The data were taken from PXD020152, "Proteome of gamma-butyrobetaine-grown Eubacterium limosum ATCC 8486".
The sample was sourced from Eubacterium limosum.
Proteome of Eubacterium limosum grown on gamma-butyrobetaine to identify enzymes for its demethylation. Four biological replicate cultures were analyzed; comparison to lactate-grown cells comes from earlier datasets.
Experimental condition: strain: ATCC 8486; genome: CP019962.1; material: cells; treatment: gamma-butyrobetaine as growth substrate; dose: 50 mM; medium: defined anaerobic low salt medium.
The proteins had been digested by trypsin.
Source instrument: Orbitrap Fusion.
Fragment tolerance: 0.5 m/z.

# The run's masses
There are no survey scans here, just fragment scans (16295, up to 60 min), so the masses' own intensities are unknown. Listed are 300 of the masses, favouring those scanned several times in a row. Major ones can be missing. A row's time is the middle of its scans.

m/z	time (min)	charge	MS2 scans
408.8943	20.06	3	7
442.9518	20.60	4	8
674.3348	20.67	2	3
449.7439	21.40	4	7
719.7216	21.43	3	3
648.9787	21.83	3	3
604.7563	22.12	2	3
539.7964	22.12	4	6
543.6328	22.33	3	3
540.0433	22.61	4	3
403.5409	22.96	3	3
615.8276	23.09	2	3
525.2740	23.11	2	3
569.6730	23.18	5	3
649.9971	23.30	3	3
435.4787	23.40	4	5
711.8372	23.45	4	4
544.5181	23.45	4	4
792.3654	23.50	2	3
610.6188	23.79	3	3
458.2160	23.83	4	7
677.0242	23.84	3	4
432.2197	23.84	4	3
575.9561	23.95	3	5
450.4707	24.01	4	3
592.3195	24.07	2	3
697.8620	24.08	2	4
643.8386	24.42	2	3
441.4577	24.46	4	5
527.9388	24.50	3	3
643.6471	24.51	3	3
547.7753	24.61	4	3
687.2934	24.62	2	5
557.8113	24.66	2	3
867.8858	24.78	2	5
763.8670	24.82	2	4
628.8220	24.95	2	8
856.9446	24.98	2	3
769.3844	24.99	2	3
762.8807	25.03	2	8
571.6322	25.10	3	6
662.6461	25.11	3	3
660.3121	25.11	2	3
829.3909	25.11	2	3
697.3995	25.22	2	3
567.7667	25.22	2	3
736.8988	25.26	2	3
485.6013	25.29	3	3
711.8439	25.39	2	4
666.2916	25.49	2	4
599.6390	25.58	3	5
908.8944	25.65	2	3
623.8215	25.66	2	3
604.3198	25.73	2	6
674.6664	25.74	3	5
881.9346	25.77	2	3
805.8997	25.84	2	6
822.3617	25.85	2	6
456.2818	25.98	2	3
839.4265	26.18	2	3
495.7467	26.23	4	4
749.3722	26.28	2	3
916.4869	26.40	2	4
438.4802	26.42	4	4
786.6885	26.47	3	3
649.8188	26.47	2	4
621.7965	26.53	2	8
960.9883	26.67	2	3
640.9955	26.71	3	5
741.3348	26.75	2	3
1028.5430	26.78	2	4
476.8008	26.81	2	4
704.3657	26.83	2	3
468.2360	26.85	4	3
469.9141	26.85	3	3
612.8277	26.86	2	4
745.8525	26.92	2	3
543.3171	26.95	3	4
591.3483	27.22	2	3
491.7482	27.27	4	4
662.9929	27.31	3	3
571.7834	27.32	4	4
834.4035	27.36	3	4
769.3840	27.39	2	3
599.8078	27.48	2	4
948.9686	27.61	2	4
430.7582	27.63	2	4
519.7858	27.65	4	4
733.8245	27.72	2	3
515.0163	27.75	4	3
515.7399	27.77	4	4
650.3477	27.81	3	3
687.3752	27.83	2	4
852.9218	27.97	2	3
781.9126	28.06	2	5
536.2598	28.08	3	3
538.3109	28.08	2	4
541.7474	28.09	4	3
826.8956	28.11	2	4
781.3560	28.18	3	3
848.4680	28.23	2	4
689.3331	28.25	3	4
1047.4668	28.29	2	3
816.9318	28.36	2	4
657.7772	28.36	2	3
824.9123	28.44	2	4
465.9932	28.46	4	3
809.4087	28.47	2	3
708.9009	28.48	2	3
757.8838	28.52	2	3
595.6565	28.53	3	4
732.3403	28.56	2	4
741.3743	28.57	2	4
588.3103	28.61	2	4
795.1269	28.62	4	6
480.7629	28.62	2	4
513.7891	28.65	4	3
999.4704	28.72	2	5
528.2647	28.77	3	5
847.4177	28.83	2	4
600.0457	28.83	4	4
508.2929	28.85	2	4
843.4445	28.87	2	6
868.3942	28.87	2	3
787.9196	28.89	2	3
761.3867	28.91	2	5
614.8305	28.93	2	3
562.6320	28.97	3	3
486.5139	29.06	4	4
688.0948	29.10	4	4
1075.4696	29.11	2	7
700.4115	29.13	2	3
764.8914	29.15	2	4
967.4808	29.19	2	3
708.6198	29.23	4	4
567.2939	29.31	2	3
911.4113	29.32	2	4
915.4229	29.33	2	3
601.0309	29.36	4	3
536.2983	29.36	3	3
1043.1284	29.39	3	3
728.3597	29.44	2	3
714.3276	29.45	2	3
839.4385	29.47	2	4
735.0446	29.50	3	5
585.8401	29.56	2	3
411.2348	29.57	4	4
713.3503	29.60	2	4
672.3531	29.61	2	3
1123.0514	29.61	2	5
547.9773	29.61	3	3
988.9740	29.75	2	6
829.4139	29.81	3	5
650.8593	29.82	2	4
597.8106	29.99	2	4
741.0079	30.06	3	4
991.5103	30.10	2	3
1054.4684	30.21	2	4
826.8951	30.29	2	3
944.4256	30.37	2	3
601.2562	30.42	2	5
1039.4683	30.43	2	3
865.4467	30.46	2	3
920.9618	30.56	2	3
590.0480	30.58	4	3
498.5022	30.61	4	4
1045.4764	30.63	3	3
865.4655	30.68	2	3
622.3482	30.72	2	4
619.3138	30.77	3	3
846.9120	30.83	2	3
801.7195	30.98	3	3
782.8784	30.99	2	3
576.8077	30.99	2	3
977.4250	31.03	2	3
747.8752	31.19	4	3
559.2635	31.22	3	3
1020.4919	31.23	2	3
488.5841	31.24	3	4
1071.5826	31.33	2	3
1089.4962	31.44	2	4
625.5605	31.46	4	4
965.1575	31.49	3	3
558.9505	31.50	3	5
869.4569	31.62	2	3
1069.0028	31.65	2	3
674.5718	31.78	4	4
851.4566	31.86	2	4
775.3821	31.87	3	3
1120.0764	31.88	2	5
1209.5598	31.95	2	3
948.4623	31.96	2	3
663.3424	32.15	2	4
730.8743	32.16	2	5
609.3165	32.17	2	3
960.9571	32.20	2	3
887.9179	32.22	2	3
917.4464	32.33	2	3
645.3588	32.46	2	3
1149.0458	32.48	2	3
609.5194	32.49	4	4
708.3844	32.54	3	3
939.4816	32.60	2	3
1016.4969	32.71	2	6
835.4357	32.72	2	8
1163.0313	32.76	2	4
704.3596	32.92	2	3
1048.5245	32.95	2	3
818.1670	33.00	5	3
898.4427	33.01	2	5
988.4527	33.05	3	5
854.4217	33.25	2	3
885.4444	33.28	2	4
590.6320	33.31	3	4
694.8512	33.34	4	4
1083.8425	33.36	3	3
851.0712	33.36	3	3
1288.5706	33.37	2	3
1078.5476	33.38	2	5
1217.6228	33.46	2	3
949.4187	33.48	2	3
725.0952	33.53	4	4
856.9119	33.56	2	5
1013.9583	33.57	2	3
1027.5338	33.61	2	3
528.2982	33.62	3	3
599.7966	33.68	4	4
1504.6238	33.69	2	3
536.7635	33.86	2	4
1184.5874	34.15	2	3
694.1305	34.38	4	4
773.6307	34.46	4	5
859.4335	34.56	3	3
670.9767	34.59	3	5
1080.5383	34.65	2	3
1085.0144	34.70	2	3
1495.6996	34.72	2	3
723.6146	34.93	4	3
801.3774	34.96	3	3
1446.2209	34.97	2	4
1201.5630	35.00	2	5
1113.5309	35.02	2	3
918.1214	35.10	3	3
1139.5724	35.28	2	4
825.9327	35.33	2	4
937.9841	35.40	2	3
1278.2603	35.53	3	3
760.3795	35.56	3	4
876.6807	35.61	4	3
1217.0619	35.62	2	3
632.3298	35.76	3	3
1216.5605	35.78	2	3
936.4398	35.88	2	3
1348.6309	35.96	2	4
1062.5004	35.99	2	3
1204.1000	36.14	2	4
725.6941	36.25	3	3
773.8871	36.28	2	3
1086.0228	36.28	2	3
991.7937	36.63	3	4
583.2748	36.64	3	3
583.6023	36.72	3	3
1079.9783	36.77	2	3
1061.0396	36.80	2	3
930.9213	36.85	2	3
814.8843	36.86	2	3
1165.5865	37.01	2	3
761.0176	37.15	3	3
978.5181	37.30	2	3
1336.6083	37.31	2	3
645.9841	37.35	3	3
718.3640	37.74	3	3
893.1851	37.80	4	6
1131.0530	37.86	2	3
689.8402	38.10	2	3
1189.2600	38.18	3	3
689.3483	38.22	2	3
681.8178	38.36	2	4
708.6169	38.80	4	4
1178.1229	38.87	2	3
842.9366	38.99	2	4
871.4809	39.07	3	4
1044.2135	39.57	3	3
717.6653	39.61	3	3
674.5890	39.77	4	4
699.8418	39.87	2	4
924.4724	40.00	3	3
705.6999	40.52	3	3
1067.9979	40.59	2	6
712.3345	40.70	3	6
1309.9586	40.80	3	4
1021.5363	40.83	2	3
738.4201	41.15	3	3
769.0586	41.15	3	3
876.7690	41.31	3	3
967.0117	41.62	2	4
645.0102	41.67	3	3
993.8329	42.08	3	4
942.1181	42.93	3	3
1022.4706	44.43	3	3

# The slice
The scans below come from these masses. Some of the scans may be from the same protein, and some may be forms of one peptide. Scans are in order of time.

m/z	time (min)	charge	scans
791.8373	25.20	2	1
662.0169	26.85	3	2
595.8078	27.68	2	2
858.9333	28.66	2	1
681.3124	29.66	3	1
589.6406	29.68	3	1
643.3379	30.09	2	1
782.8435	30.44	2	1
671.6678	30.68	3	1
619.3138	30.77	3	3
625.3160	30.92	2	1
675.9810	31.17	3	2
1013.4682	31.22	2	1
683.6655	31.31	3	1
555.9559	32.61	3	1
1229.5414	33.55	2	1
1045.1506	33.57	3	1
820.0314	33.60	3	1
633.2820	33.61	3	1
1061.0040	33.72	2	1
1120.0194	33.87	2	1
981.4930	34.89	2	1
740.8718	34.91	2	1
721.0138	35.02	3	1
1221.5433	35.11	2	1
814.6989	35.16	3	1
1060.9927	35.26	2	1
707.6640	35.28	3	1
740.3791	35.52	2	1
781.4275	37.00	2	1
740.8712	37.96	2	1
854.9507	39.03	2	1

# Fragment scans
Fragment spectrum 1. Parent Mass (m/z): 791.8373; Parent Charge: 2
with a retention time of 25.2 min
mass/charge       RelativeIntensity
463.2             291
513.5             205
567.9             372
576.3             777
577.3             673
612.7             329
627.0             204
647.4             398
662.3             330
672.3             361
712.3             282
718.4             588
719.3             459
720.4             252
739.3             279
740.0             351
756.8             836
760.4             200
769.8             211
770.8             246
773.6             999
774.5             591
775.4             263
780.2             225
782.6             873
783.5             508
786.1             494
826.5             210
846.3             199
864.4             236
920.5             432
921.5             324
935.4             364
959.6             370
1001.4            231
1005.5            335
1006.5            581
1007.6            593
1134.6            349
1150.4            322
Putative peptide: DADC(+57.02)SIAMAAGSDAAR as its M+1 isotope
Est. probability: 0.90
Peak assignments: 576.3 -> y6, 647.4 -> y7, 662.3 -> b6, 718.4 -> y8, 782.6 -> precursor-H2O++, 846.3 -> b8-H2O, 864.4 -> b8, 920.5 -> y10, 921.5 -> y10 13C, 935.4 -> b9, 1006.5 -> b10, 1150.4 -> b12

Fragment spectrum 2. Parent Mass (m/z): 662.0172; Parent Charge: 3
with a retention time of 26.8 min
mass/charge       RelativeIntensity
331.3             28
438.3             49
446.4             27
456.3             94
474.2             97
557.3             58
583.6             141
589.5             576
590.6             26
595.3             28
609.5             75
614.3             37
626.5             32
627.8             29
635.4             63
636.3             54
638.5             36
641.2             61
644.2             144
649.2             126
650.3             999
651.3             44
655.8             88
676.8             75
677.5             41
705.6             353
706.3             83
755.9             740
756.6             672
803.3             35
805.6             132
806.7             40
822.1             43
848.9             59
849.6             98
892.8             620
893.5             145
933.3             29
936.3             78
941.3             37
Putative peptide: LSSSVTGPDSVILSHANATK
Est. probability: 0.90
Peak assignments: 456.3 -> b5-H2O, 474.2 -> b5, 557.3 -> b6-H2O, 614.3 -> b7-H2O, 641.2 -> y6, 676.8 -> y13++, 705.6 -> y14++, 755.9 -> y15++, 805.6 -> y16++, 848.9 -> y17++, 892.8 -> y18++, 936.3 -> y19++

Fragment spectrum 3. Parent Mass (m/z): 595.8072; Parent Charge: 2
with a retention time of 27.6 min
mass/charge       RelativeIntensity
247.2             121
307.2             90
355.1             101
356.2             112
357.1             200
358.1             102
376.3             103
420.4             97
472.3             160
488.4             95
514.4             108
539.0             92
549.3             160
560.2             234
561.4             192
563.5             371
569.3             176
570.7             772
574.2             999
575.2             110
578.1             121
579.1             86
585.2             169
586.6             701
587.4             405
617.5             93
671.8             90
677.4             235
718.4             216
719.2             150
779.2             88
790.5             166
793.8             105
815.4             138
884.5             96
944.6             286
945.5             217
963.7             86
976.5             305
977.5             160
Putative peptide: ITDALQELC(+57.02)K
Est. probability: 0.99
Peak assignments: 307.2 -> y2, 420.4 -> y3, 514.4 -> b5, 549.3 -> y4, 586.6 -> precursor-H2O++, 677.4 -> y5, 790.5 -> y6, 884.5 -> b8, 976.5 -> y8, 977.5 -> y8 13C

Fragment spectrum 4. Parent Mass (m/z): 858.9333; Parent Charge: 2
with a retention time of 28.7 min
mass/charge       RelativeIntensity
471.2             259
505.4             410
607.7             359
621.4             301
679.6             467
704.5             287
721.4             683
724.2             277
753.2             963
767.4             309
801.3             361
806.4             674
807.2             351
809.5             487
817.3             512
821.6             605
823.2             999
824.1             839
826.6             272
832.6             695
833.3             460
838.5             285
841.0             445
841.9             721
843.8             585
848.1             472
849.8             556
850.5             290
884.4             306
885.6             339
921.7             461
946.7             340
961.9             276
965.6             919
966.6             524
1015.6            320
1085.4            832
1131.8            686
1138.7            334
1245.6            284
Putative peptide: VISGDNPLTVSEVAC(+57.02)R
Est. probability: 0.90
Peak assignments: 505.4 -> y4, 704.5 -> y6-NH3, 721.4 -> y6, 753.2 -> y14++, 809.5 -> y15++, 921.7 -> y8, 1131.8 -> y10, 1245.6 -> y11

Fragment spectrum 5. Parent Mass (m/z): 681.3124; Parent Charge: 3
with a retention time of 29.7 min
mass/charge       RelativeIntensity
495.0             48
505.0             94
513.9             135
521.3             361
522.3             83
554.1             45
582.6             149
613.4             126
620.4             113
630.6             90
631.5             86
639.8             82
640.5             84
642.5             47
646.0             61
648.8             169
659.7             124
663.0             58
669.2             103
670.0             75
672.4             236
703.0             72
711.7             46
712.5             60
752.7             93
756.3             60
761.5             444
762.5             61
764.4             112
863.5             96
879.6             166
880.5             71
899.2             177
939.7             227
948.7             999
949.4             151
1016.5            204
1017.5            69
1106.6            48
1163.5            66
Putative peptide: KYDFSDPYFDSGVGM(+15.99)AVK
Est. probability: 0.99
Peak assignments: 505.0 -> y10-H2O++, 513.9 -> y10++, 521.3 -> y5, 522.3 -> y5 13C, 582.6 -> b9++, 620.4 -> y6, 639.8 -> b10++, 703.0 -> b12-H2O++, 711.7 -> b12++, 756.3 -> b6, 761.5 -> b13++, 764.4 -> y8, 863.5 -> b15++, 879.6 -> y9, 880.5 -> y9 13C, 899.2 -> b16++, 948.7 -> b17++, 1016.5 -> b8, 1017.5 -> b8 13C, 1163.5 -> b9

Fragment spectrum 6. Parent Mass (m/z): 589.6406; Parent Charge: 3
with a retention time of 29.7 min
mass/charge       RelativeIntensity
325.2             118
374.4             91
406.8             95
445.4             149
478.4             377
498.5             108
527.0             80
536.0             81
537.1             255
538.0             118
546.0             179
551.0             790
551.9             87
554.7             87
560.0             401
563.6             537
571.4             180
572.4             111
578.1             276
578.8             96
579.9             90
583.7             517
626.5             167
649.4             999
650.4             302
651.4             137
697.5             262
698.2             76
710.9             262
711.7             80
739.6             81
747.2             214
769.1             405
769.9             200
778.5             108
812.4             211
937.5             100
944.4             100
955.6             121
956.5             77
Putative peptide: LVGDLQAGNSYGFAVQK
Est. probability: 0.90
Peak assignments: 325.2 -> y6++, 374.4 -> y3, 406.8 -> y7++, 445.4 -> y4, 478.4 -> b10++, 498.5 -> b5 or y9-H2O++, 527.0 -> y10-H2O++, 536.0 -> y10++, 551.0 -> b11-H2O++, 560.0 -> b11++, 571.4 -> y11++, 583.7 -> precursor-H2O+++, 626.5 -> b6, 649.4 -> y6, 650.4 -> y6 13C, 697.5 -> b7, 747.2 -> b15++, 812.4 -> y7, 937.5 -> b10-H2O, 955.6 -> b10, 956.5 -> b10 13C

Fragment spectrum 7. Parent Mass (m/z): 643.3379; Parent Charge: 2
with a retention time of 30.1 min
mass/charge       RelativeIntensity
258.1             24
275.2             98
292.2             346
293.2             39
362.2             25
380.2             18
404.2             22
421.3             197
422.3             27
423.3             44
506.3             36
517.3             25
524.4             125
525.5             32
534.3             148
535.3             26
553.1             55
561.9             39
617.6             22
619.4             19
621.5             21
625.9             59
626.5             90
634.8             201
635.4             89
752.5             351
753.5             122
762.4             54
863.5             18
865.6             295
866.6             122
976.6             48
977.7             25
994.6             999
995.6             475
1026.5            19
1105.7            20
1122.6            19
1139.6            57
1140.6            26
Putative peptide: YQEILDTYIK
Est. probability: 0.99
Peak assignments: 275.2 -> b2-NH3, 292.2 -> b2, 404.2 -> b3-NH3, 421.3 -> b3, 422.3 -> b3 13C, 423.3 -> y3, 517.3 -> b4-NH3, 524.4 -> y4, 525.5 -> y4 13C, 534.3 -> b4, 535.3 -> b4 13C, 561.9 -> y9++, 621.5 -> y5-H2O, 752.5 -> y6, 753.5 -> y6 13C, 762.4 -> b6, 863.5 -> b7, 865.6 -> y7, 866.6 -> y7 13C, 976.6 -> y8-H2O, 977.7 -> y8-H2O 13C, 994.6 -> y8, 995.6 -> y8 13C, 1026.5 -> b8, 1105.7 -> y9-NH3, 1139.6 -> b9, 1140.6 -> b9 13C

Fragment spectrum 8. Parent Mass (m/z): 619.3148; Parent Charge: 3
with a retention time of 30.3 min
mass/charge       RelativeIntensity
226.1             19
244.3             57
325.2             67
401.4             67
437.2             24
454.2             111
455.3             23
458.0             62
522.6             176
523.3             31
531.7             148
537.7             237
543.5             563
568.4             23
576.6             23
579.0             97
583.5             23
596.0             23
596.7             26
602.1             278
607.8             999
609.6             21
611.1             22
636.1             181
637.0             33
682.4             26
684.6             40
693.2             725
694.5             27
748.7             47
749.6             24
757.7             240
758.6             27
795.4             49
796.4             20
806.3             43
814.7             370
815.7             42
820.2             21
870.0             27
Putative peptide: EVNENNIEIYVHNLR
Est. probability: 0.99
Peak assignments: 325.2 -> b3-H2O, 401.4 -> y6++, 454.2 -> b4-H2O, 455.3 -> b4-H2O 13C, 458.0 -> y7++, 522.6 -> y8++, 543.5 -> y13+++, 579.0 -> y9++, 636.1 -> y10++, 682.4 -> b6-H2O, 693.2 -> y11++, 757.7 -> y12++, 795.4 -> b7-H2O, 814.7 -> y13++

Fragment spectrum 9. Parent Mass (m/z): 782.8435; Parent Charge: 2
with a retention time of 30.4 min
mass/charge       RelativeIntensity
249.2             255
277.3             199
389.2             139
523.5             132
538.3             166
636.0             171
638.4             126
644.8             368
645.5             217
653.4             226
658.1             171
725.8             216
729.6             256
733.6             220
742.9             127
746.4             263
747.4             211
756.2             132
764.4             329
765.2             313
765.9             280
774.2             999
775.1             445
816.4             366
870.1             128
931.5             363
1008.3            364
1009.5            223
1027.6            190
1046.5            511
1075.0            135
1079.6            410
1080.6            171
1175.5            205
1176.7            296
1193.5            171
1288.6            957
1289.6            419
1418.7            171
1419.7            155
Putative peptide: YILEDDYDSEFR
Est. probability: 0.99
Peak assignments: 249.2 -> a2, 277.3 -> b2, 538.3 -> y4, 636.0 -> y10-H2O++, 644.8 -> y10++, 653.4 -> y5, 774.2 -> precursor-H2O++, 816.4 -> y6, 931.5 -> y7, 1027.6 -> b8, 1046.5 -> y8, 1175.5 -> y9, 1288.6 -> y10, 1289.6 -> y10 13C

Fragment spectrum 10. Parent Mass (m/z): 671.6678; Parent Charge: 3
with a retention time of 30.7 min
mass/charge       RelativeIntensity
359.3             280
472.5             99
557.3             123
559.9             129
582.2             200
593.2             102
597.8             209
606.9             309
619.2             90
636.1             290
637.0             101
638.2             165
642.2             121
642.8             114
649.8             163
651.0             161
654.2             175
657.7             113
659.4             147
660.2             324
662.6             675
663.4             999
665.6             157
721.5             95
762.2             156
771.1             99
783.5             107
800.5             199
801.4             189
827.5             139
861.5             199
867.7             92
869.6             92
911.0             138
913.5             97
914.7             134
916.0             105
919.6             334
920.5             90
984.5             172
Putative peptide: DAGHTVAMTGDGVNDVLALR as its M+1 isotope
Est. probability: 0.90
Peak assignments: 359.3 -> y3, 472.5 -> y4, 557.3 -> b12++, 597.8 -> b13-H2O++, 606.9 -> b13++, 665.6 -> precursor-H2O+++, 721.5 -> b15++, 771.1 -> b16++, 783.5 -> b8 or y7-NH3, 800.5 -> y7, 827.5 -> b17++, 913.5 -> y18++, 919.6 -> b19++

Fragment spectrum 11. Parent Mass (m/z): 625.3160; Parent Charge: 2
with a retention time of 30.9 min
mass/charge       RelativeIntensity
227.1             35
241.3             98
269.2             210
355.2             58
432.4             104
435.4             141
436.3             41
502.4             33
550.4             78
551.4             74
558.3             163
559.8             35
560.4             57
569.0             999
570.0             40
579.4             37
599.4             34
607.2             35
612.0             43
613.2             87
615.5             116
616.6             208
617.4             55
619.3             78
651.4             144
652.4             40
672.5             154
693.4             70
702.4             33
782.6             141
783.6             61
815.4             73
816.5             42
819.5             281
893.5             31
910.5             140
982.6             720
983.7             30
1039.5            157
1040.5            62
Putative peptide: LPEQMTDFIR
Est. probability: 0.99
Peak assignments: 435.4 -> y3, 436.3 -> y3 13C, 550.4 -> y4, 559.8 -> y9-H2O++, 569.0 -> y9++, 599.4 -> b5, 616.6 -> precursor-H2O++, 651.4 -> y5, 652.4 -> y5 13C, 672.5 -> a6, 782.6 -> y6, 783.6 -> y6 13C, 815.4 -> b7, 816.5 -> b7 13C, 893.5 -> y7-NH3, 910.5 -> y7, 1039.5 -> y8, 1040.5 -> y8 13C

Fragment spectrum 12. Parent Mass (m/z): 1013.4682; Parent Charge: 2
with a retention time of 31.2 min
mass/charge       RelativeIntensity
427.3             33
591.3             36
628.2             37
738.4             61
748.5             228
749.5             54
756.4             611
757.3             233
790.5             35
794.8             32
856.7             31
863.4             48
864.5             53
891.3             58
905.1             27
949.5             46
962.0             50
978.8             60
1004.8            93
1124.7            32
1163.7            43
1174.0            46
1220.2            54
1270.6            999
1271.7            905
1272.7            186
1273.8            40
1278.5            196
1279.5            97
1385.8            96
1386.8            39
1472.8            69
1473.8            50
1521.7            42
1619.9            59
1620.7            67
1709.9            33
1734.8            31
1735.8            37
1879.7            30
Against scan 5, the neutral mass is about 15.99 Da lighter. Shared peaks include scan 5's b6 and b9. Shifted by that mass: that scan's y8 to 748.5, y9 to 863.4.
Putative peptide: KYDFSDPYFDSGVGMAVK
Est. probability: 0.99
Peak assignments: 738.4 -> b6-H2O, 748.5 -> y8, 749.5 -> y8 13C, 756.4 -> b6, 757.3 -> b6 13C, 863.4 -> y9, 949.5 -> y17++, 1004.8 -> precursor-H2O++, 1163.7 -> b9, 1270.6 -> y12, 1271.7 -> y12 13C, 1278.5 -> b10, 1279.5 -> b10 13C, 1385.8 -> y13, 1386.8 -> y13 13C, 1472.8 -> y14, 1473.8 -> y14 13C, 1521.7 -> b13, 1619.9 -> y15, 1620.7 -> y15 13C, 1709.9 -> b15, 1734.8 -> y16, 1735.8 -> y16 13C

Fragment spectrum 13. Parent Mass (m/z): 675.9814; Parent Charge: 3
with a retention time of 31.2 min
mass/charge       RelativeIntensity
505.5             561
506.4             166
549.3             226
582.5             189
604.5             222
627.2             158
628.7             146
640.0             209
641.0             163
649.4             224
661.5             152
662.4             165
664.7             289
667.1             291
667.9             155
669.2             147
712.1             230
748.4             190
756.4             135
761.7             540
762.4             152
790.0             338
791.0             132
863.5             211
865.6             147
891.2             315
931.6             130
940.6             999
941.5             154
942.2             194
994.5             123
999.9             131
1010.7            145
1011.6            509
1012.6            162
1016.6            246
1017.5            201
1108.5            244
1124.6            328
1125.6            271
The same neutral mass as scan 12, in a different charge state and at about the same time. Shared peaks include that scan's b6, y8 and y9.
Putative peptide: KYDFSDPYFDSGVGMAVK
Est. probability: 0.99
Peak assignments: 505.5 -> y5, 506.4 -> y5 13C, 582.5 -> b9++, 604.5 -> y6, 640.0 -> b10++, 661.5 -> y7, 712.1 -> b12++, 748.4 -> y8, 756.4 -> b6, 761.7 -> b13++, 790.0 -> b14++, 863.5 -> y9, 891.2 -> b16++, 931.6 -> b17-H2O++, 940.6 -> b17++, 1010.7 -> y10, 1016.6 -> b8, 1017.5 -> b8 13C

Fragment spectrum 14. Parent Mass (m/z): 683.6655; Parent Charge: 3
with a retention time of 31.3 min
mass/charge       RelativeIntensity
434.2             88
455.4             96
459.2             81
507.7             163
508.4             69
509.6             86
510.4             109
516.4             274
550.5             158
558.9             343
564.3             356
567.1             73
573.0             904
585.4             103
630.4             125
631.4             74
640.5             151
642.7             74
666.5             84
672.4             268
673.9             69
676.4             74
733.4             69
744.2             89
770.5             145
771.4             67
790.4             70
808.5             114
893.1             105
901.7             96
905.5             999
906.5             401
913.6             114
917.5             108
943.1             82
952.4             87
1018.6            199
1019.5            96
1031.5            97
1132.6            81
Putative peptide: no reliable match

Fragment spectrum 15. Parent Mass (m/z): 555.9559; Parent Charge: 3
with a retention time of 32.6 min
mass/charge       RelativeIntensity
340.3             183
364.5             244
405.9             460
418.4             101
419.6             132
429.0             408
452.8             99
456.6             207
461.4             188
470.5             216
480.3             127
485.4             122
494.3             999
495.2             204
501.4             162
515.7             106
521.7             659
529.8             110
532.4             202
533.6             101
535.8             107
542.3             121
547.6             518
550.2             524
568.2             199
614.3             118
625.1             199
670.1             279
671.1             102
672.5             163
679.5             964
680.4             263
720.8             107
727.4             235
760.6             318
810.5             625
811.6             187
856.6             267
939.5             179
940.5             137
Putative peptide: GKN(+0.98)AELLEMFNTGLK
Est. probability: 0.90
Peak assignments: 340.3 -> y6++, 364.5 -> b7++, 405.9 -> y7++, 418.4 -> y4, 429.0 -> b8++, 461.4 -> y8-H2O++, 470.5 -> y8++, 485.4 -> b9-H2O++, 494.3 -> b9++, 501.4 -> b5, 532.4 -> y5, 550.2 -> precursor-H2O+++, 568.2 -> b10++, 614.3 -> b6, 625.1 -> b11++, 679.5 -> y6, 680.4 -> y6 13C, 727.4 -> b7, 760.6 -> b14++, 810.5 -> y7, 811.6 -> y7 13C, 856.6 -> b8, 939.5 -> y8, 940.5 -> y8 13C

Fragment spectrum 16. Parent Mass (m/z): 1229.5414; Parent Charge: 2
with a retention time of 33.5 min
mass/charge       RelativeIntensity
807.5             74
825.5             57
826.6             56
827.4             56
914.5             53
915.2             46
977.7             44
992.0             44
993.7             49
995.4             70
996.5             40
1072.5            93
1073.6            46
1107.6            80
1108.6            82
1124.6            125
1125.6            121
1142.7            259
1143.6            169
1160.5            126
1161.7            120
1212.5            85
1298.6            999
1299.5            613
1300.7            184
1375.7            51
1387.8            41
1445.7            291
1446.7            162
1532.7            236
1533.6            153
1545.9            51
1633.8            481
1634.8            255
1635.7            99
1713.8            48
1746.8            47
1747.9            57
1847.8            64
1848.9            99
Putative peptide: DQYGFTITSFPESANM(+15.99)YEDVK
Est. probability: 0.90
Peak assignments: 807.5 -> b7-H2O, 825.5 -> b7, 914.5 -> y7, 995.4 -> b9-H2O, 1072.5 -> y9, 1073.6 -> y9 13C, 1160.5 -> b10, 1298.6 -> y11, 1299.5 -> y11 13C, 1445.7 -> y12, 1446.7 -> y12 13C, 1532.7 -> y13, 1533.6 -> y13 13C, 1633.8 -> y14, 1634.8 -> y14 13C, 1746.8 -> y15, 1747.9 -> y15 13C, 1847.8 -> y16

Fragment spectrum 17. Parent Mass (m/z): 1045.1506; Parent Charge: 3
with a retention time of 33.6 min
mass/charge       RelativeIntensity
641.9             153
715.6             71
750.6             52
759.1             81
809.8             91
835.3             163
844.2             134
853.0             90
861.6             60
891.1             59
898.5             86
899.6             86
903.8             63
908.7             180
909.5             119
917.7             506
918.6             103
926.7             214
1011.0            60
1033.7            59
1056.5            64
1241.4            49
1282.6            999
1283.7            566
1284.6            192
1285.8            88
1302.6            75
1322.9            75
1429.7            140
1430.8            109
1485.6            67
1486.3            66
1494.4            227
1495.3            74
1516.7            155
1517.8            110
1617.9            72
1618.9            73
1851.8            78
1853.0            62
Putative peptide: YAESIKDQYGFTITSFPESANMYEDVK
Est. probability: 0.90
Peak assignments: 641.9 -> y11++, 715.6 -> y12++, 759.1 -> y13++ or b13++, 809.8 -> y14++ or b14++, 844.2 -> b15-H2O++, 853.0 -> b15++, 898.5 -> y7, 917.7 -> b16-H2O++, 926.7 -> b16++, 1056.5 -> y9, 1241.4 -> b22++, 1282.6 -> y11, 1283.7 -> y11 13C, 1302.6 -> b11, 1322.9 -> b23++, 1429.7 -> y12, 1430.8 -> y12 13C, 1494.4 -> b26++, 1516.7 -> y13 or b13, 1617.9 -> b14, 1618.9 -> b14 13C

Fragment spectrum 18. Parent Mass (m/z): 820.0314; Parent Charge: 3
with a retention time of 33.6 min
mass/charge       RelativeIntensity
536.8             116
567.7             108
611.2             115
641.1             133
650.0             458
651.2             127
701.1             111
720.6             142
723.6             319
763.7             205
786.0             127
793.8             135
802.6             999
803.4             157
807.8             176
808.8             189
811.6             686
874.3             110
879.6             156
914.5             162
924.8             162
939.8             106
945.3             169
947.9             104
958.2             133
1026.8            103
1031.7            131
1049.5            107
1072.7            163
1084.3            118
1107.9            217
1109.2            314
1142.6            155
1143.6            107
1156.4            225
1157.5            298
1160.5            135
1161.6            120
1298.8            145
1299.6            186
Same neutral mass as scan 16, at another charge and at about the same time. The peaks in common include scan 16's b10, y7, y9 and y11.
Putative peptide: DQYGFTITSFPESANM(+15.99)YEDVK
Est. probability: 0.90
Peak assignments: 536.8 -> y9++, 641.1 -> y11-H2O++, 650.0 -> y11++, 723.6 -> y12++, 874.3 -> y15++, 914.5 -> y7, 924.8 -> y16++, 1026.8 -> y18++, 1049.5 -> b18++, 1072.7 -> y9, 1142.6 -> b10-H2O, 1143.6 -> b10-H2O 13C, 1160.5 -> b10, 1161.6 -> b10 13C, 1298.8 -> y11

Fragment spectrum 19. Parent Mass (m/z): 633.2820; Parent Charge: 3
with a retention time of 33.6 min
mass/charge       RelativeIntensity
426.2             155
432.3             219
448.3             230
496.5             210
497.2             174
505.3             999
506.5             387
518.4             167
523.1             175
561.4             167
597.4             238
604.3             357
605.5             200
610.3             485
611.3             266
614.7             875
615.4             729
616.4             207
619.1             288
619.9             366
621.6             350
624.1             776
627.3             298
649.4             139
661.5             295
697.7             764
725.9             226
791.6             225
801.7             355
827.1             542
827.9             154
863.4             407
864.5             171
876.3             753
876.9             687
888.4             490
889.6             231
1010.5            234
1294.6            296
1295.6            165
Compared with scan 13, this peptide measures about 128.10 Da lighter. Shared peaks include that scan's y5, y6, y7, y9 and y10. Moved by the same mass, divided by the ion's charge: scan 13's b8 to 888.4 (b7 here), b9++ to 518.4 (b8++ here), b13++ to 697.7 (b12++ here), b14++ to 725.9 (b13++ here), b16++ to 827.1 (b15++ here).
Putative peptide: YDFSDPYFDSGVGMAVK
Est. probability: 0.90
Peak assignments: 426.2 -> b3, 432.3 -> y9++, 448.3 -> y4, 505.3 -> y5, 506.5 -> y5 13C, 518.4 -> b8++, 604.3 -> y6, 610.3 -> b5-H2O or b10-H2O++, 619.1 -> b10++, 661.5 -> y7, 697.7 -> b12++, 725.9 -> b13++, 791.6 -> b14++, 827.1 -> b15++, 863.4 -> y9, 864.5 -> y9 13C, 876.3 -> b16++, 888.4 -> b7, 889.6 -> b7 13C, 1010.5 -> y10, 1294.6 -> b11, 1295.6 -> b11 13C

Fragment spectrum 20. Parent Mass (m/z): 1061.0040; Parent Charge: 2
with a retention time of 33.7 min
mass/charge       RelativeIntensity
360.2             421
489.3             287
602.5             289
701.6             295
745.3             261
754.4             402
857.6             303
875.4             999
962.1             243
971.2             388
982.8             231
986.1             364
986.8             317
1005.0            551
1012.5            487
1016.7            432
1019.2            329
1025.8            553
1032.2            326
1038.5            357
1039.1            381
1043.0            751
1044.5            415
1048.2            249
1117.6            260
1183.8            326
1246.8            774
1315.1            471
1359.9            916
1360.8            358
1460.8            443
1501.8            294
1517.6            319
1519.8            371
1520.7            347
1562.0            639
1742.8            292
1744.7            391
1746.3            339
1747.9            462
Putative peptide: NC(+57.02)VDATTLETDEAVAEAALK
Est. probability: 0.99
Peak assignments: 489.3 -> b4, 602.5 -> y6, 701.6 -> y7, 745.3 -> b7-NH3, 857.6 -> b8-H2O, 875.4 -> b8, 1016.7 -> y10, 1117.6 -> y11, 1246.8 -> y12, 1359.9 -> y13, 1360.8 -> y13 13C, 1460.8 -> y14, 1501.8 -> b14-H2O, 1519.8 -> b14, 1520.7 -> b14 13C, 1562.0 -> y15, 1747.9 -> y17

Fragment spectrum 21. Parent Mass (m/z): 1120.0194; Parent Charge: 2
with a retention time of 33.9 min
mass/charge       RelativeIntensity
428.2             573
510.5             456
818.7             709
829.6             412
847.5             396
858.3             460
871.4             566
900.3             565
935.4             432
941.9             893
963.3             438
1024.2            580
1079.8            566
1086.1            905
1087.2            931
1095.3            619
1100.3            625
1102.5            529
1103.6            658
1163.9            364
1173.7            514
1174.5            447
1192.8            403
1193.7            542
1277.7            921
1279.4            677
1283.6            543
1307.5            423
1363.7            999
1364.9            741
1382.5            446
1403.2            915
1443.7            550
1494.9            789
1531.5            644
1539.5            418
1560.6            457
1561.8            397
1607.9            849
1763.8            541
Putative peptide: SN(+0.98)GADVSLMSLDDDGVSVESLK
Est. probability: 0.70
Other possibilities: another sequence or form 0.30
Peak assignments: 428.2 -> b5-H2O, 858.3 -> b9-H2O, 1363.7 -> y13, 1494.9 -> y14, 1607.9 -> y15, 1763.8 -> b18

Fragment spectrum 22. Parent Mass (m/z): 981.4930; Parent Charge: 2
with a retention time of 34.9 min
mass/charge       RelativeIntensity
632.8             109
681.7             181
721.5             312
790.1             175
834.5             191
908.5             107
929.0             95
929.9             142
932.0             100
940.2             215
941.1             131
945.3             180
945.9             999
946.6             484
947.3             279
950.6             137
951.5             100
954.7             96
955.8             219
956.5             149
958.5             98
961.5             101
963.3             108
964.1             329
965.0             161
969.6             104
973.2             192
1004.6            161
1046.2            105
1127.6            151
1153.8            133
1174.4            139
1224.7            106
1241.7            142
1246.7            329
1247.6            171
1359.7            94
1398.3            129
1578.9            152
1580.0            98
Putative peptide: LSEESGINQGLITYYFK
Est. probability: 0.90
Peak assignments: 721.5 -> y5, 834.5 -> y6, 958.5 -> b9, 1004.6 -> y8, 1224.7 -> b12-NH3, 1241.7 -> b12, 1246.7 -> y10, 1247.6 -> y10 13C, 1359.7 -> y11

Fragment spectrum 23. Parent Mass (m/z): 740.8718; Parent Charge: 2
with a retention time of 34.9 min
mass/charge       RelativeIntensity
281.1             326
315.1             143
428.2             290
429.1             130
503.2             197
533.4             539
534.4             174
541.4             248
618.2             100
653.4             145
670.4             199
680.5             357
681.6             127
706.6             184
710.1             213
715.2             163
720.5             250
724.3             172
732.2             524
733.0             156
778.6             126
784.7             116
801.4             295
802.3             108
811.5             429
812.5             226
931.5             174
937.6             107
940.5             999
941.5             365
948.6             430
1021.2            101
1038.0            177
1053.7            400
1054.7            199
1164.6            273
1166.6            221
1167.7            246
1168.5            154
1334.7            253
Putative peptide: NAELLEMFN(+0.98)TGLK
Est. probability: 0.90
Peak assignments: 315.1 -> b3, 428.2 -> b4, 533.4 -> y5, 534.4 -> y5 13C, 541.4 -> b5, 653.4 -> b6-NH3, 670.4 -> b6, 680.5 -> y6, 681.6 -> y6 13C, 732.2 -> precursor-H2O++, 801.4 -> b7, 802.3 -> b7 13C, 811.5 -> y7, 812.5 -> y7 13C, 931.5 -> b8-NH3, 940.5 -> y8, 941.5 -> y8 13C, 948.6 -> b8, 1053.7 -> y9, 1054.7 -> y9 13C, 1164.6 -> b10, 1166.6 -> y10, 1334.7 -> b12

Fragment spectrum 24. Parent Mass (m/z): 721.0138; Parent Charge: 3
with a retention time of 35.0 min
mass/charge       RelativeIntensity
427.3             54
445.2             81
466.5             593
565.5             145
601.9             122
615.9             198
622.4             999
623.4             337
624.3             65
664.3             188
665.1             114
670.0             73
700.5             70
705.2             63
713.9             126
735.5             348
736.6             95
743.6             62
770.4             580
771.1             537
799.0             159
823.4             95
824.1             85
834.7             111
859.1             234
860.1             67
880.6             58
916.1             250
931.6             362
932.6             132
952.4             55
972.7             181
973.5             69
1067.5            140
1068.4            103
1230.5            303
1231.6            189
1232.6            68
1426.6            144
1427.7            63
Putative peptide: SGNSVAC(+57.02)FEDYPVLGYAIAK
Est. probability: 0.99
Peak assignments: 427.3 -> b5-H2O, 445.2 -> b5, 466.5 -> y9++, 565.5 -> y5, 615.9 -> b11++, 622.4 -> y6, 623.4 -> y6 13C, 664.3 -> b12++, 670.0 -> y12++, 713.9 -> b13++, 735.5 -> y7, 736.6 -> y7 13C, 743.6 -> y13++, 770.4 -> b14++, 799.0 -> b15++, 823.4 -> b8 or y14++, 834.7 -> y8, 859.1 -> y15++, 880.6 -> b16++, 916.1 -> b17++, 931.6 -> y9, 932.6 -> y9 13C, 952.4 -> b9, 972.7 -> b18++, 1067.5 -> b10, 1068.4 -> b10 13C, 1230.5 -> b11, 1231.6 -> b11 13C, 1426.6 -> b13, 1427.7 -> b13 13C

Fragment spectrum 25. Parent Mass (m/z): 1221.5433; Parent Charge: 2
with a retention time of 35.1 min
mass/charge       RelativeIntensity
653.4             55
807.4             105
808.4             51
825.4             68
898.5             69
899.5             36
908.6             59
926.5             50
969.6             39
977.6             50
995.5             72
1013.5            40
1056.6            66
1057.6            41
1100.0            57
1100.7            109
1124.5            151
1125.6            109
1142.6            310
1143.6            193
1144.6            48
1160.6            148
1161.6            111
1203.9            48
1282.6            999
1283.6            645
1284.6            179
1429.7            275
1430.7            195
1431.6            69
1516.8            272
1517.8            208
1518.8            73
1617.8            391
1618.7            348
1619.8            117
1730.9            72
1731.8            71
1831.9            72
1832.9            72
Against scan 16, this peptide measures about 16.00 Da lighter. Recurring here: scan 16's b7 and b10. Shifted by that mass: scan 16's y9 to 1056.6, y11 to 1282.6, y12 to 1429.7, y13 to 1516.8, y14 to 1617.8.
Putative peptide: DQYGFTITSFPESANMYEDVK
Est. probability: 0.99
Peak assignments: 653.4 -> y5, 807.4 -> b7-H2O, 825.4 -> b7, 908.6 -> b8-H2O, 926.5 -> b8, 969.6 -> y8, 995.5 -> b9-H2O, 1013.5 -> b9, 1056.6 -> y9, 1057.6 -> y9 13C, 1100.0 -> y19++, 1142.6 -> b10-H2O, 1160.6 -> b10, 1161.6 -> b10 13C, 1282.6 -> y11, 1283.6 -> y11 13C, 1429.7 -> y12, 1430.7 -> y12 13C, 1516.8 -> y13, 1517.8 -> y13 13C, 1617.8 -> y14, 1618.7 -> y14 13C, 1730.9 -> y15, 1731.8 -> y15 13C, 1831.9 -> y16, 1832.9 -> y16 13C

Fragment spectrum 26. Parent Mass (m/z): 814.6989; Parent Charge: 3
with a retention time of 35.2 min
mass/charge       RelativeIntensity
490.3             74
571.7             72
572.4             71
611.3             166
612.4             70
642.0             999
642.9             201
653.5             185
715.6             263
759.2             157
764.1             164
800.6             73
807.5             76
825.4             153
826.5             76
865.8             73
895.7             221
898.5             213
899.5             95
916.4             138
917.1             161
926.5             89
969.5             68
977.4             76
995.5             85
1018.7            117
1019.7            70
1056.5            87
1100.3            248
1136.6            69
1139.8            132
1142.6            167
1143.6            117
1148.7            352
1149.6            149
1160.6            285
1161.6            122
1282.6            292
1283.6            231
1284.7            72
Same neutral mass as scan 25, at another charge and at about the same time. The peaks in common include that scan's b7, b8, b10, y5, y8, y9, y11 and y19++.
Putative peptide: DQYGFTITSFPESANMYEDVK
Est. probability: 0.99
Peak assignments: 490.3 -> y4, 571.7 -> b10-H2O++, 611.3 -> b5, 612.4 -> b5 13C, 642.0 -> y11++, 653.5 -> y5, 715.6 -> y12++, 759.2 -> y13++, 764.1 -> b14-H2O++, 800.6 -> y14-H2O++, 807.5 -> b7-H2O, 825.4 -> b7, 826.5 -> b7 13C, 895.7 -> b16++, 898.5 -> y7, 899.5 -> y7 13C, 916.4 -> y16++, 926.5 -> b8, 969.5 -> y8, 995.5 -> b9-H2O, 1018.7 -> y18++, 1056.5 -> y9, 1100.3 -> y19++, 1139.8 -> b20-H2O++, 1142.6 -> b10-H2O, 1143.6 -> b10-H2O 13C, 1148.7 -> b20++, 1160.6 -> b10, 1161.6 -> b10 13C, 1282.6 -> y11, 1283.6 -> y11 13C

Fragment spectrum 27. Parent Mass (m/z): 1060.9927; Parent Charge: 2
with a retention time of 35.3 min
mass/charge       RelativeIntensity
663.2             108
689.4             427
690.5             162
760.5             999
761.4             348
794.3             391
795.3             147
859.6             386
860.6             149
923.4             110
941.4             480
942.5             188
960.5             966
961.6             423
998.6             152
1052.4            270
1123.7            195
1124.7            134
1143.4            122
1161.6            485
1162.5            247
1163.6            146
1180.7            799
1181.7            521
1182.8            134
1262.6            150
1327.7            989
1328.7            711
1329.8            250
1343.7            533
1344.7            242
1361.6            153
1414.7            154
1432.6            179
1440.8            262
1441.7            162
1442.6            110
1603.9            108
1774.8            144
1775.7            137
Putative peptide: SDAEDYIFGYTVANDITAR
Est. probability: 0.99
Peak assignments: 663.2 -> b6-H2O, 689.4 -> y6, 690.5 -> y6 13C, 760.5 -> y7, 761.4 -> y7 13C, 794.3 -> b7, 795.3 -> b7 13C, 859.6 -> y8, 860.6 -> y8 13C, 923.4 -> b8-H2O, 941.4 -> b8, 942.5 -> b8 13C, 960.5 -> y9, 961.6 -> y9 13C, 998.6 -> b9, 1123.7 -> y10, 1124.7 -> y10 13C, 1143.4 -> b10-H2O, 1161.6 -> b10, 1162.5 -> b10 13C, 1180.7 -> y11, 1181.7 -> y11 13C, 1262.6 -> b11, 1327.7 -> y12, 1328.7 -> y12 13C, 1343.7 -> b12-H2O, 1344.7 -> b12-H2O 13C, 1361.6 -> b12, 1414.7 -> b13-H2O, 1432.6 -> b13, 1440.8 -> y13, 1441.7 -> y13 13C, 1603.9 -> y14, 1774.8 -> b16, 1775.7 -> b16 13C

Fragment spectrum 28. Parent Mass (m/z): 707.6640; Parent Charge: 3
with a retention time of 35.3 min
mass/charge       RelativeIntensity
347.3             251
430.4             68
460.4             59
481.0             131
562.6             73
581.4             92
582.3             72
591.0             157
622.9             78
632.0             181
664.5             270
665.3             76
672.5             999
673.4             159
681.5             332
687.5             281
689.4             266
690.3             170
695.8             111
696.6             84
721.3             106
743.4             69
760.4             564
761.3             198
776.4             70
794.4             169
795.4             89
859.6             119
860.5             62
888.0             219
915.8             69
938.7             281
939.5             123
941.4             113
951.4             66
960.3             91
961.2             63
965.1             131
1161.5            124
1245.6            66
Same neutral mass as scan 27, in a different charge state and at about the same time. Recurring here: scan 27's b7, b8, b10, y6, y7 and y8.
Putative peptide: SDAEDYIFGYTVANDITAR
Est. probability: 0.99
Peak assignments: 347.3 -> y3, 430.4 -> y8++, 460.4 -> y4, 481.0 -> y9++, 562.6 -> y10++, 581.4 -> b10++, 591.0 -> y11++, 622.9 -> b11-H2O++, 632.0 -> b11++, 664.5 -> y12++, 672.5 -> b12-H2O++, 681.5 -> b12++, 689.4 -> y6, 721.3 -> y13++, 743.4 -> y7-NH3, 760.4 -> y7, 761.3 -> y7 13C, 776.4 -> b7-H2O, 794.4 -> b7, 795.4 -> b7 13C, 859.6 -> y8, 860.5 -> y8 13C, 888.0 -> b16++, 938.7 -> b17++, 941.4 -> b8, 960.3 -> y17++, 965.1 -> b18-H2O++, 1161.5 -> b10

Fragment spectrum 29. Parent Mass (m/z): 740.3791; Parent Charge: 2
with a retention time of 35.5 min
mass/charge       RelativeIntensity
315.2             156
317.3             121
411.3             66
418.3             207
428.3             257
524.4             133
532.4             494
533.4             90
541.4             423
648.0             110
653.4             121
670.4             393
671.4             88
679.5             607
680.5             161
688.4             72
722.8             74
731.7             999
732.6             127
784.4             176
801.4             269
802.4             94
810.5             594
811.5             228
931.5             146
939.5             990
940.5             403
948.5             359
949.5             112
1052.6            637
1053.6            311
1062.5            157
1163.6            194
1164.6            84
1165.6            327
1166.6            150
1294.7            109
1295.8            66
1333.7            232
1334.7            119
Relative to scan 23, this peptide measures about 0.99 Da lighter. Shared peaks include that scan's b3, b4, b5, b6, b7 and b8.
Putative peptide: NAELLEMFNTGLK
Est. probability: 0.99
Peak assignments: 315.2 -> b3, 317.3 -> y3, 411.3 -> b4-NH3, 418.3 -> y4, 428.3 -> b4, 524.4 -> b5-NH3, 532.4 -> y5, 533.4 -> y5 13C, 541.4 -> b5, 648.0 -> y11++, 653.4 -> b6-NH3, 670.4 -> b6, 671.4 -> b6 13C, 679.5 -> y6, 680.5 -> y6 13C, 731.7 -> precursor-H2O++, 784.4 -> b7-NH3, 801.4 -> b7, 802.4 -> b7 13C, 810.5 -> y7, 811.5 -> y7 13C, 931.5 -> b8-NH3, 939.5 -> y8, 940.5 -> y8 13C, 948.5 -> b8, 949.5 -> b8 13C, 1052.6 -> y9, 1053.6 -> y9 13C, 1062.5 -> b9, 1163.6 -> b10, 1164.6 -> b10 13C, 1165.6 -> y10, 1166.6 -> y10 13C, 1294.7 -> y11, 1295.8 -> y11 13C, 1333.7 -> b12, 1334.7 -> b12 13C

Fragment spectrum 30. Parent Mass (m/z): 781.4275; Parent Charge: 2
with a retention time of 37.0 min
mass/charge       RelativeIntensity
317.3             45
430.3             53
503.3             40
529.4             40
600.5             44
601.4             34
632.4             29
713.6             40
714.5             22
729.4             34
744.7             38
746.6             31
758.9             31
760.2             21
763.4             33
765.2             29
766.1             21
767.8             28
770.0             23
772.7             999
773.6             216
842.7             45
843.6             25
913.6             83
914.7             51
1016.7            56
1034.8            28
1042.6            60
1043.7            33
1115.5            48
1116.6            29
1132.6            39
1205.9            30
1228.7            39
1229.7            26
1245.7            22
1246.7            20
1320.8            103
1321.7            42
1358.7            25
Putative peptide: QIDYEAELAVIIGK
Est. probability: 0.99
Peak assignments: 317.3 -> y3, 430.3 -> y4, 503.3 -> b4-NH3, 529.4 -> y5, 600.5 -> y6, 632.4 -> b5-NH3, 713.6 -> y7, 714.5 -> y7 13C, 772.7 -> precursor-H2O++, 842.7 -> y8, 843.6 -> y8 13C, 913.6 -> y9, 914.7 -> y9 13C, 1042.6 -> y10, 1043.7 -> y10 13C, 1115.5 -> b10-NH3, 1116.6 -> b10-NH3 13C, 1132.6 -> b10, 1205.9 -> y11, 1228.7 -> b11-NH3, 1229.7 -> b11-NH3 13C, 1245.7 -> b11, 1246.7 -> b11 13C, 1320.8 -> y12, 1321.7 -> y12 13C, 1358.7 -> b12

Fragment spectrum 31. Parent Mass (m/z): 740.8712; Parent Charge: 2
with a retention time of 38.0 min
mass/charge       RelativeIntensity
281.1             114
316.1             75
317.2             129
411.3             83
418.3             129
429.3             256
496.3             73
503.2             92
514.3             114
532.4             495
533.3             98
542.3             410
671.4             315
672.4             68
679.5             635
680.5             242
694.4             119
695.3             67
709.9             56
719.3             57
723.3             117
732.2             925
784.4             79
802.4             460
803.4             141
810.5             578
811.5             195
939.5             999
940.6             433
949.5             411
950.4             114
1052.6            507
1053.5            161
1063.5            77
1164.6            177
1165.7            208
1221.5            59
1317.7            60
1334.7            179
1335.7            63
Against scan 29, the neutral mass is about 0.98 Da heavier. Recurring here: that scan's y3, y4, y5, y6, y7, y8, y9 and y10.
Putative peptide: N(+0.98)AELLEMFNTGLK
Est. probability: 0.98
Peak assignments: 316.1 -> b3, 317.2 -> y3, 411.3 -> b4-H2O, 418.3 -> y4, 429.3 -> b4, 514.3 -> a5 or y5-H2O, 532.4 -> y5, 533.3 -> y5 13C, 542.3 -> b5, 671.4 -> b6, 672.4 -> b6 13C, 679.5 -> y6, 680.5 -> y6 13C, 732.2 -> precursor-H2O++, 784.4 -> b7-H2O, 802.4 -> b7, 803.4 -> b7 13C, 810.5 -> y7, 811.5 -> y7 13C, 939.5 -> y8, 940.6 -> y8 13C, 949.5 -> b8, 950.4 -> b8 13C, 1052.6 -> y9, 1053.5 -> y9 13C, 1063.5 -> b9, 1164.6 -> b10, 1165.7 -> y10, 1221.5 -> b11, 1317.7 -> b12-NH3, 1334.7 -> b12, 1335.7 -> b12 13C

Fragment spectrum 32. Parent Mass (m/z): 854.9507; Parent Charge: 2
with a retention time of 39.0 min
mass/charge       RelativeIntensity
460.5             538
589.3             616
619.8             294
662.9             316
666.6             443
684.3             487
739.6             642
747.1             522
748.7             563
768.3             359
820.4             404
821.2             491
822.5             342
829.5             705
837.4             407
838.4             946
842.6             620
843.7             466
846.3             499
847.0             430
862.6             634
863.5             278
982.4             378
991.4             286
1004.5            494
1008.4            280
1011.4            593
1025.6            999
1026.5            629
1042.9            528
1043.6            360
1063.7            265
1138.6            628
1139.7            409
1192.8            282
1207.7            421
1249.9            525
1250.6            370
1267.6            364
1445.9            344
Putative peptide: TLVQELYC(+57.02)IETLAR
Est. probability: 0.90
Peak assignments: 460.5 -> y4, 589.3 -> y5, 684.3 -> b6, 829.5 -> b7-H2O, 846.3 -> precursor-H2O++, 862.6 -> y7, 863.5 -> y7 13C, 1008.4 -> y8-NH3, 1025.6 -> y8, 1026.5 -> y8 13C, 1138.6 -> y9, 1139.7 -> y9 13C, 1267.6 -> y10

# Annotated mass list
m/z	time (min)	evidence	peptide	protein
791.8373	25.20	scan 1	DADC(+57.02)SIAMAAGSDAAR as its M+1 isotope	ATPase P (A0AAC9W331)
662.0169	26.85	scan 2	LSSSVTGPDSVILSHANATK	Hydrolase (A0AAC9W2F5)
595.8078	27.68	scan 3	ITDALQELC(+57.02)K	Stage 0 sporulation protein A homolog (A0A0U2MG66)
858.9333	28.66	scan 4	VISGDNPLTVSEVAC(+57.02)R	ATPase P (A0AAC9W331)
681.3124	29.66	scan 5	KYDFSDPYFDSGVGM(+15.99)AVK	Glutamine ABC transporter substrate-binding protein (A0AAC9QTI4)
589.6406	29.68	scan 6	LVGDLQAGNSYGFAVQK	Glutamine ABC transporter substrate-binding protein (A0AAC9QTI4)
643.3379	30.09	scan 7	YQEILDTYIK	Glutamine ABC transporter substrate-binding protein (A0AAC9QTI4)
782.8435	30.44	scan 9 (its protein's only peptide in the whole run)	YILEDDYDSEFR	PLP-dependent aminotransferase family protein (A0ABT5UWX4) (rests on one peptide)
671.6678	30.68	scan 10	DAGHTVAMTGDGVNDVLALR as its M+1 isotope	ATPase P (A0AAC9W331)
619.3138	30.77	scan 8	EVNENNIEIYVHNLR	Stage 0 sporulation protein A homolog (A0A0U2MG66)
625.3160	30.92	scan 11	LPEQMTDFIR	Hydrolase (A0AAC9W2F5)
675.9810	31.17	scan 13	KYDFSDPYFDSGVGMAVK	Glutamine ABC transporter substrate-binding protein (A0AAC9QTI4)
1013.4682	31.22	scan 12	KYDFSDPYFDSGVGMAVK	Glutamine ABC transporter substrate-binding protein (A0AAC9QTI4)
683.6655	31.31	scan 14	unlabelled	-
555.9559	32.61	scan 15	GKN(+0.98)AELLEMFNTGLK	Glutamine ABC transporter substrate-binding protein (A0AAC9QTI4)
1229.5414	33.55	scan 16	DQYGFTITSFPESANM(+15.99)YEDVK	Glutamine ABC transporter substrate-binding protein (A0AAC9QTI4)
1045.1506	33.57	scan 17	YAESIKDQYGFTITSFPESANMYEDVK	Glutamine ABC transporter substrate-binding protein (A0AAC9QTI4)
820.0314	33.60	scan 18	DQYGFTITSFPESANM(+15.99)YEDVK	Glutamine ABC transporter substrate-binding protein (A0AAC9QTI4)
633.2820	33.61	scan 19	YDFSDPYFDSGVGMAVK	Glutamine ABC transporter substrate-binding protein (A0AAC9QTI4)
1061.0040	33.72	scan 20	NC(+57.02)VDATTLETDEAVAEAALK	ATPase P (A0AAC9W331)
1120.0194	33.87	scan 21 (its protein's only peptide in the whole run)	SN(+0.98)GADVSLMSLDDDGVSVESLK (uncertain)	PLP-dependent aminotransferase family protein (A0ABT5UWX4), if the peptide is right (rests on one peptide)
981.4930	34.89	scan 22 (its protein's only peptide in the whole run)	LSEESGINQGLITYYFK	TetR/AcrR family transcriptional regulator (A0ABT5UN81) (rests on one peptide)
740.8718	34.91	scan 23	NAELLEMFN(+0.98)TGLK	Glutamine ABC transporter substrate-binding protein (A0AAC9QTI4)
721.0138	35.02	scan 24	SGNSVAC(+57.02)FEDYPVLGYAIAK	Glutamine ABC transporter substrate-binding protein (A0AAC9QTI4)
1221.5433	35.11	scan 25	DQYGFTITSFPESANMYEDVK	Glutamine ABC transporter substrate-binding protein (A0AAC9QTI4)
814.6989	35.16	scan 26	DQYGFTITSFPESANMYEDVK	Glutamine ABC transporter substrate-binding protein (A0AAC9QTI4)
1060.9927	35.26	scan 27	SDAEDYIFGYTVANDITAR	Hydrolase (A0AAC9W2F5)
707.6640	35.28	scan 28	SDAEDYIFGYTVANDITAR	Hydrolase (A0AAC9W2F5)
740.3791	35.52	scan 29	NAELLEMFNTGLK	Glutamine ABC transporter substrate-binding protein (A0AAC9QTI4)
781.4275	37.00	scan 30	QIDYEAELAVIIGK	Hydrolase (A0AAC9W2F5)
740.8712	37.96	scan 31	N(+0.98)AELLEMFNTGLK	Glutamine ABC transporter substrate-binding protein (A0AAC9QTI4)
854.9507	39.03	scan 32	TLVQELYC(+57.02)IETLAR	ATPase P (A0AAC9W331)

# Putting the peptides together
- Scans 1, 4, 10, 20 and 32: 5 peptides of ATPase P (B2M23_12270, A0AAC9W331). These scans cover residues 283-296, 466-481, 489-508 and 529-564 of its 795 residues.
- Scans 2, 11, 27, 28 and 30: 4 peptides of Hydrolase (B2M23_05780, A0AAC9W2F5). These scans cover residues 38-47, 120-153 and 161-179 of its 297 residues.
- Scans 3 and 8: 2 peptides of Stage 0 sporulation protein A homolog (B2M23_15580, A0A0U2MG66). These scans cover residues 12-21 and 185-199 of its 222 residues.
- Scans 5, 6, 7, 12, 13, 15, 16, 17, 18, 19, 23, 24, 25, 26, 29 and 31: 9 peptides of Glutamine ABC transporter substrate-binding protein (B2M23_07330, A0AAC9QTI4). These scans cover residues 112-129, 157-203, 209-240 and 248-257 of its 259 residues.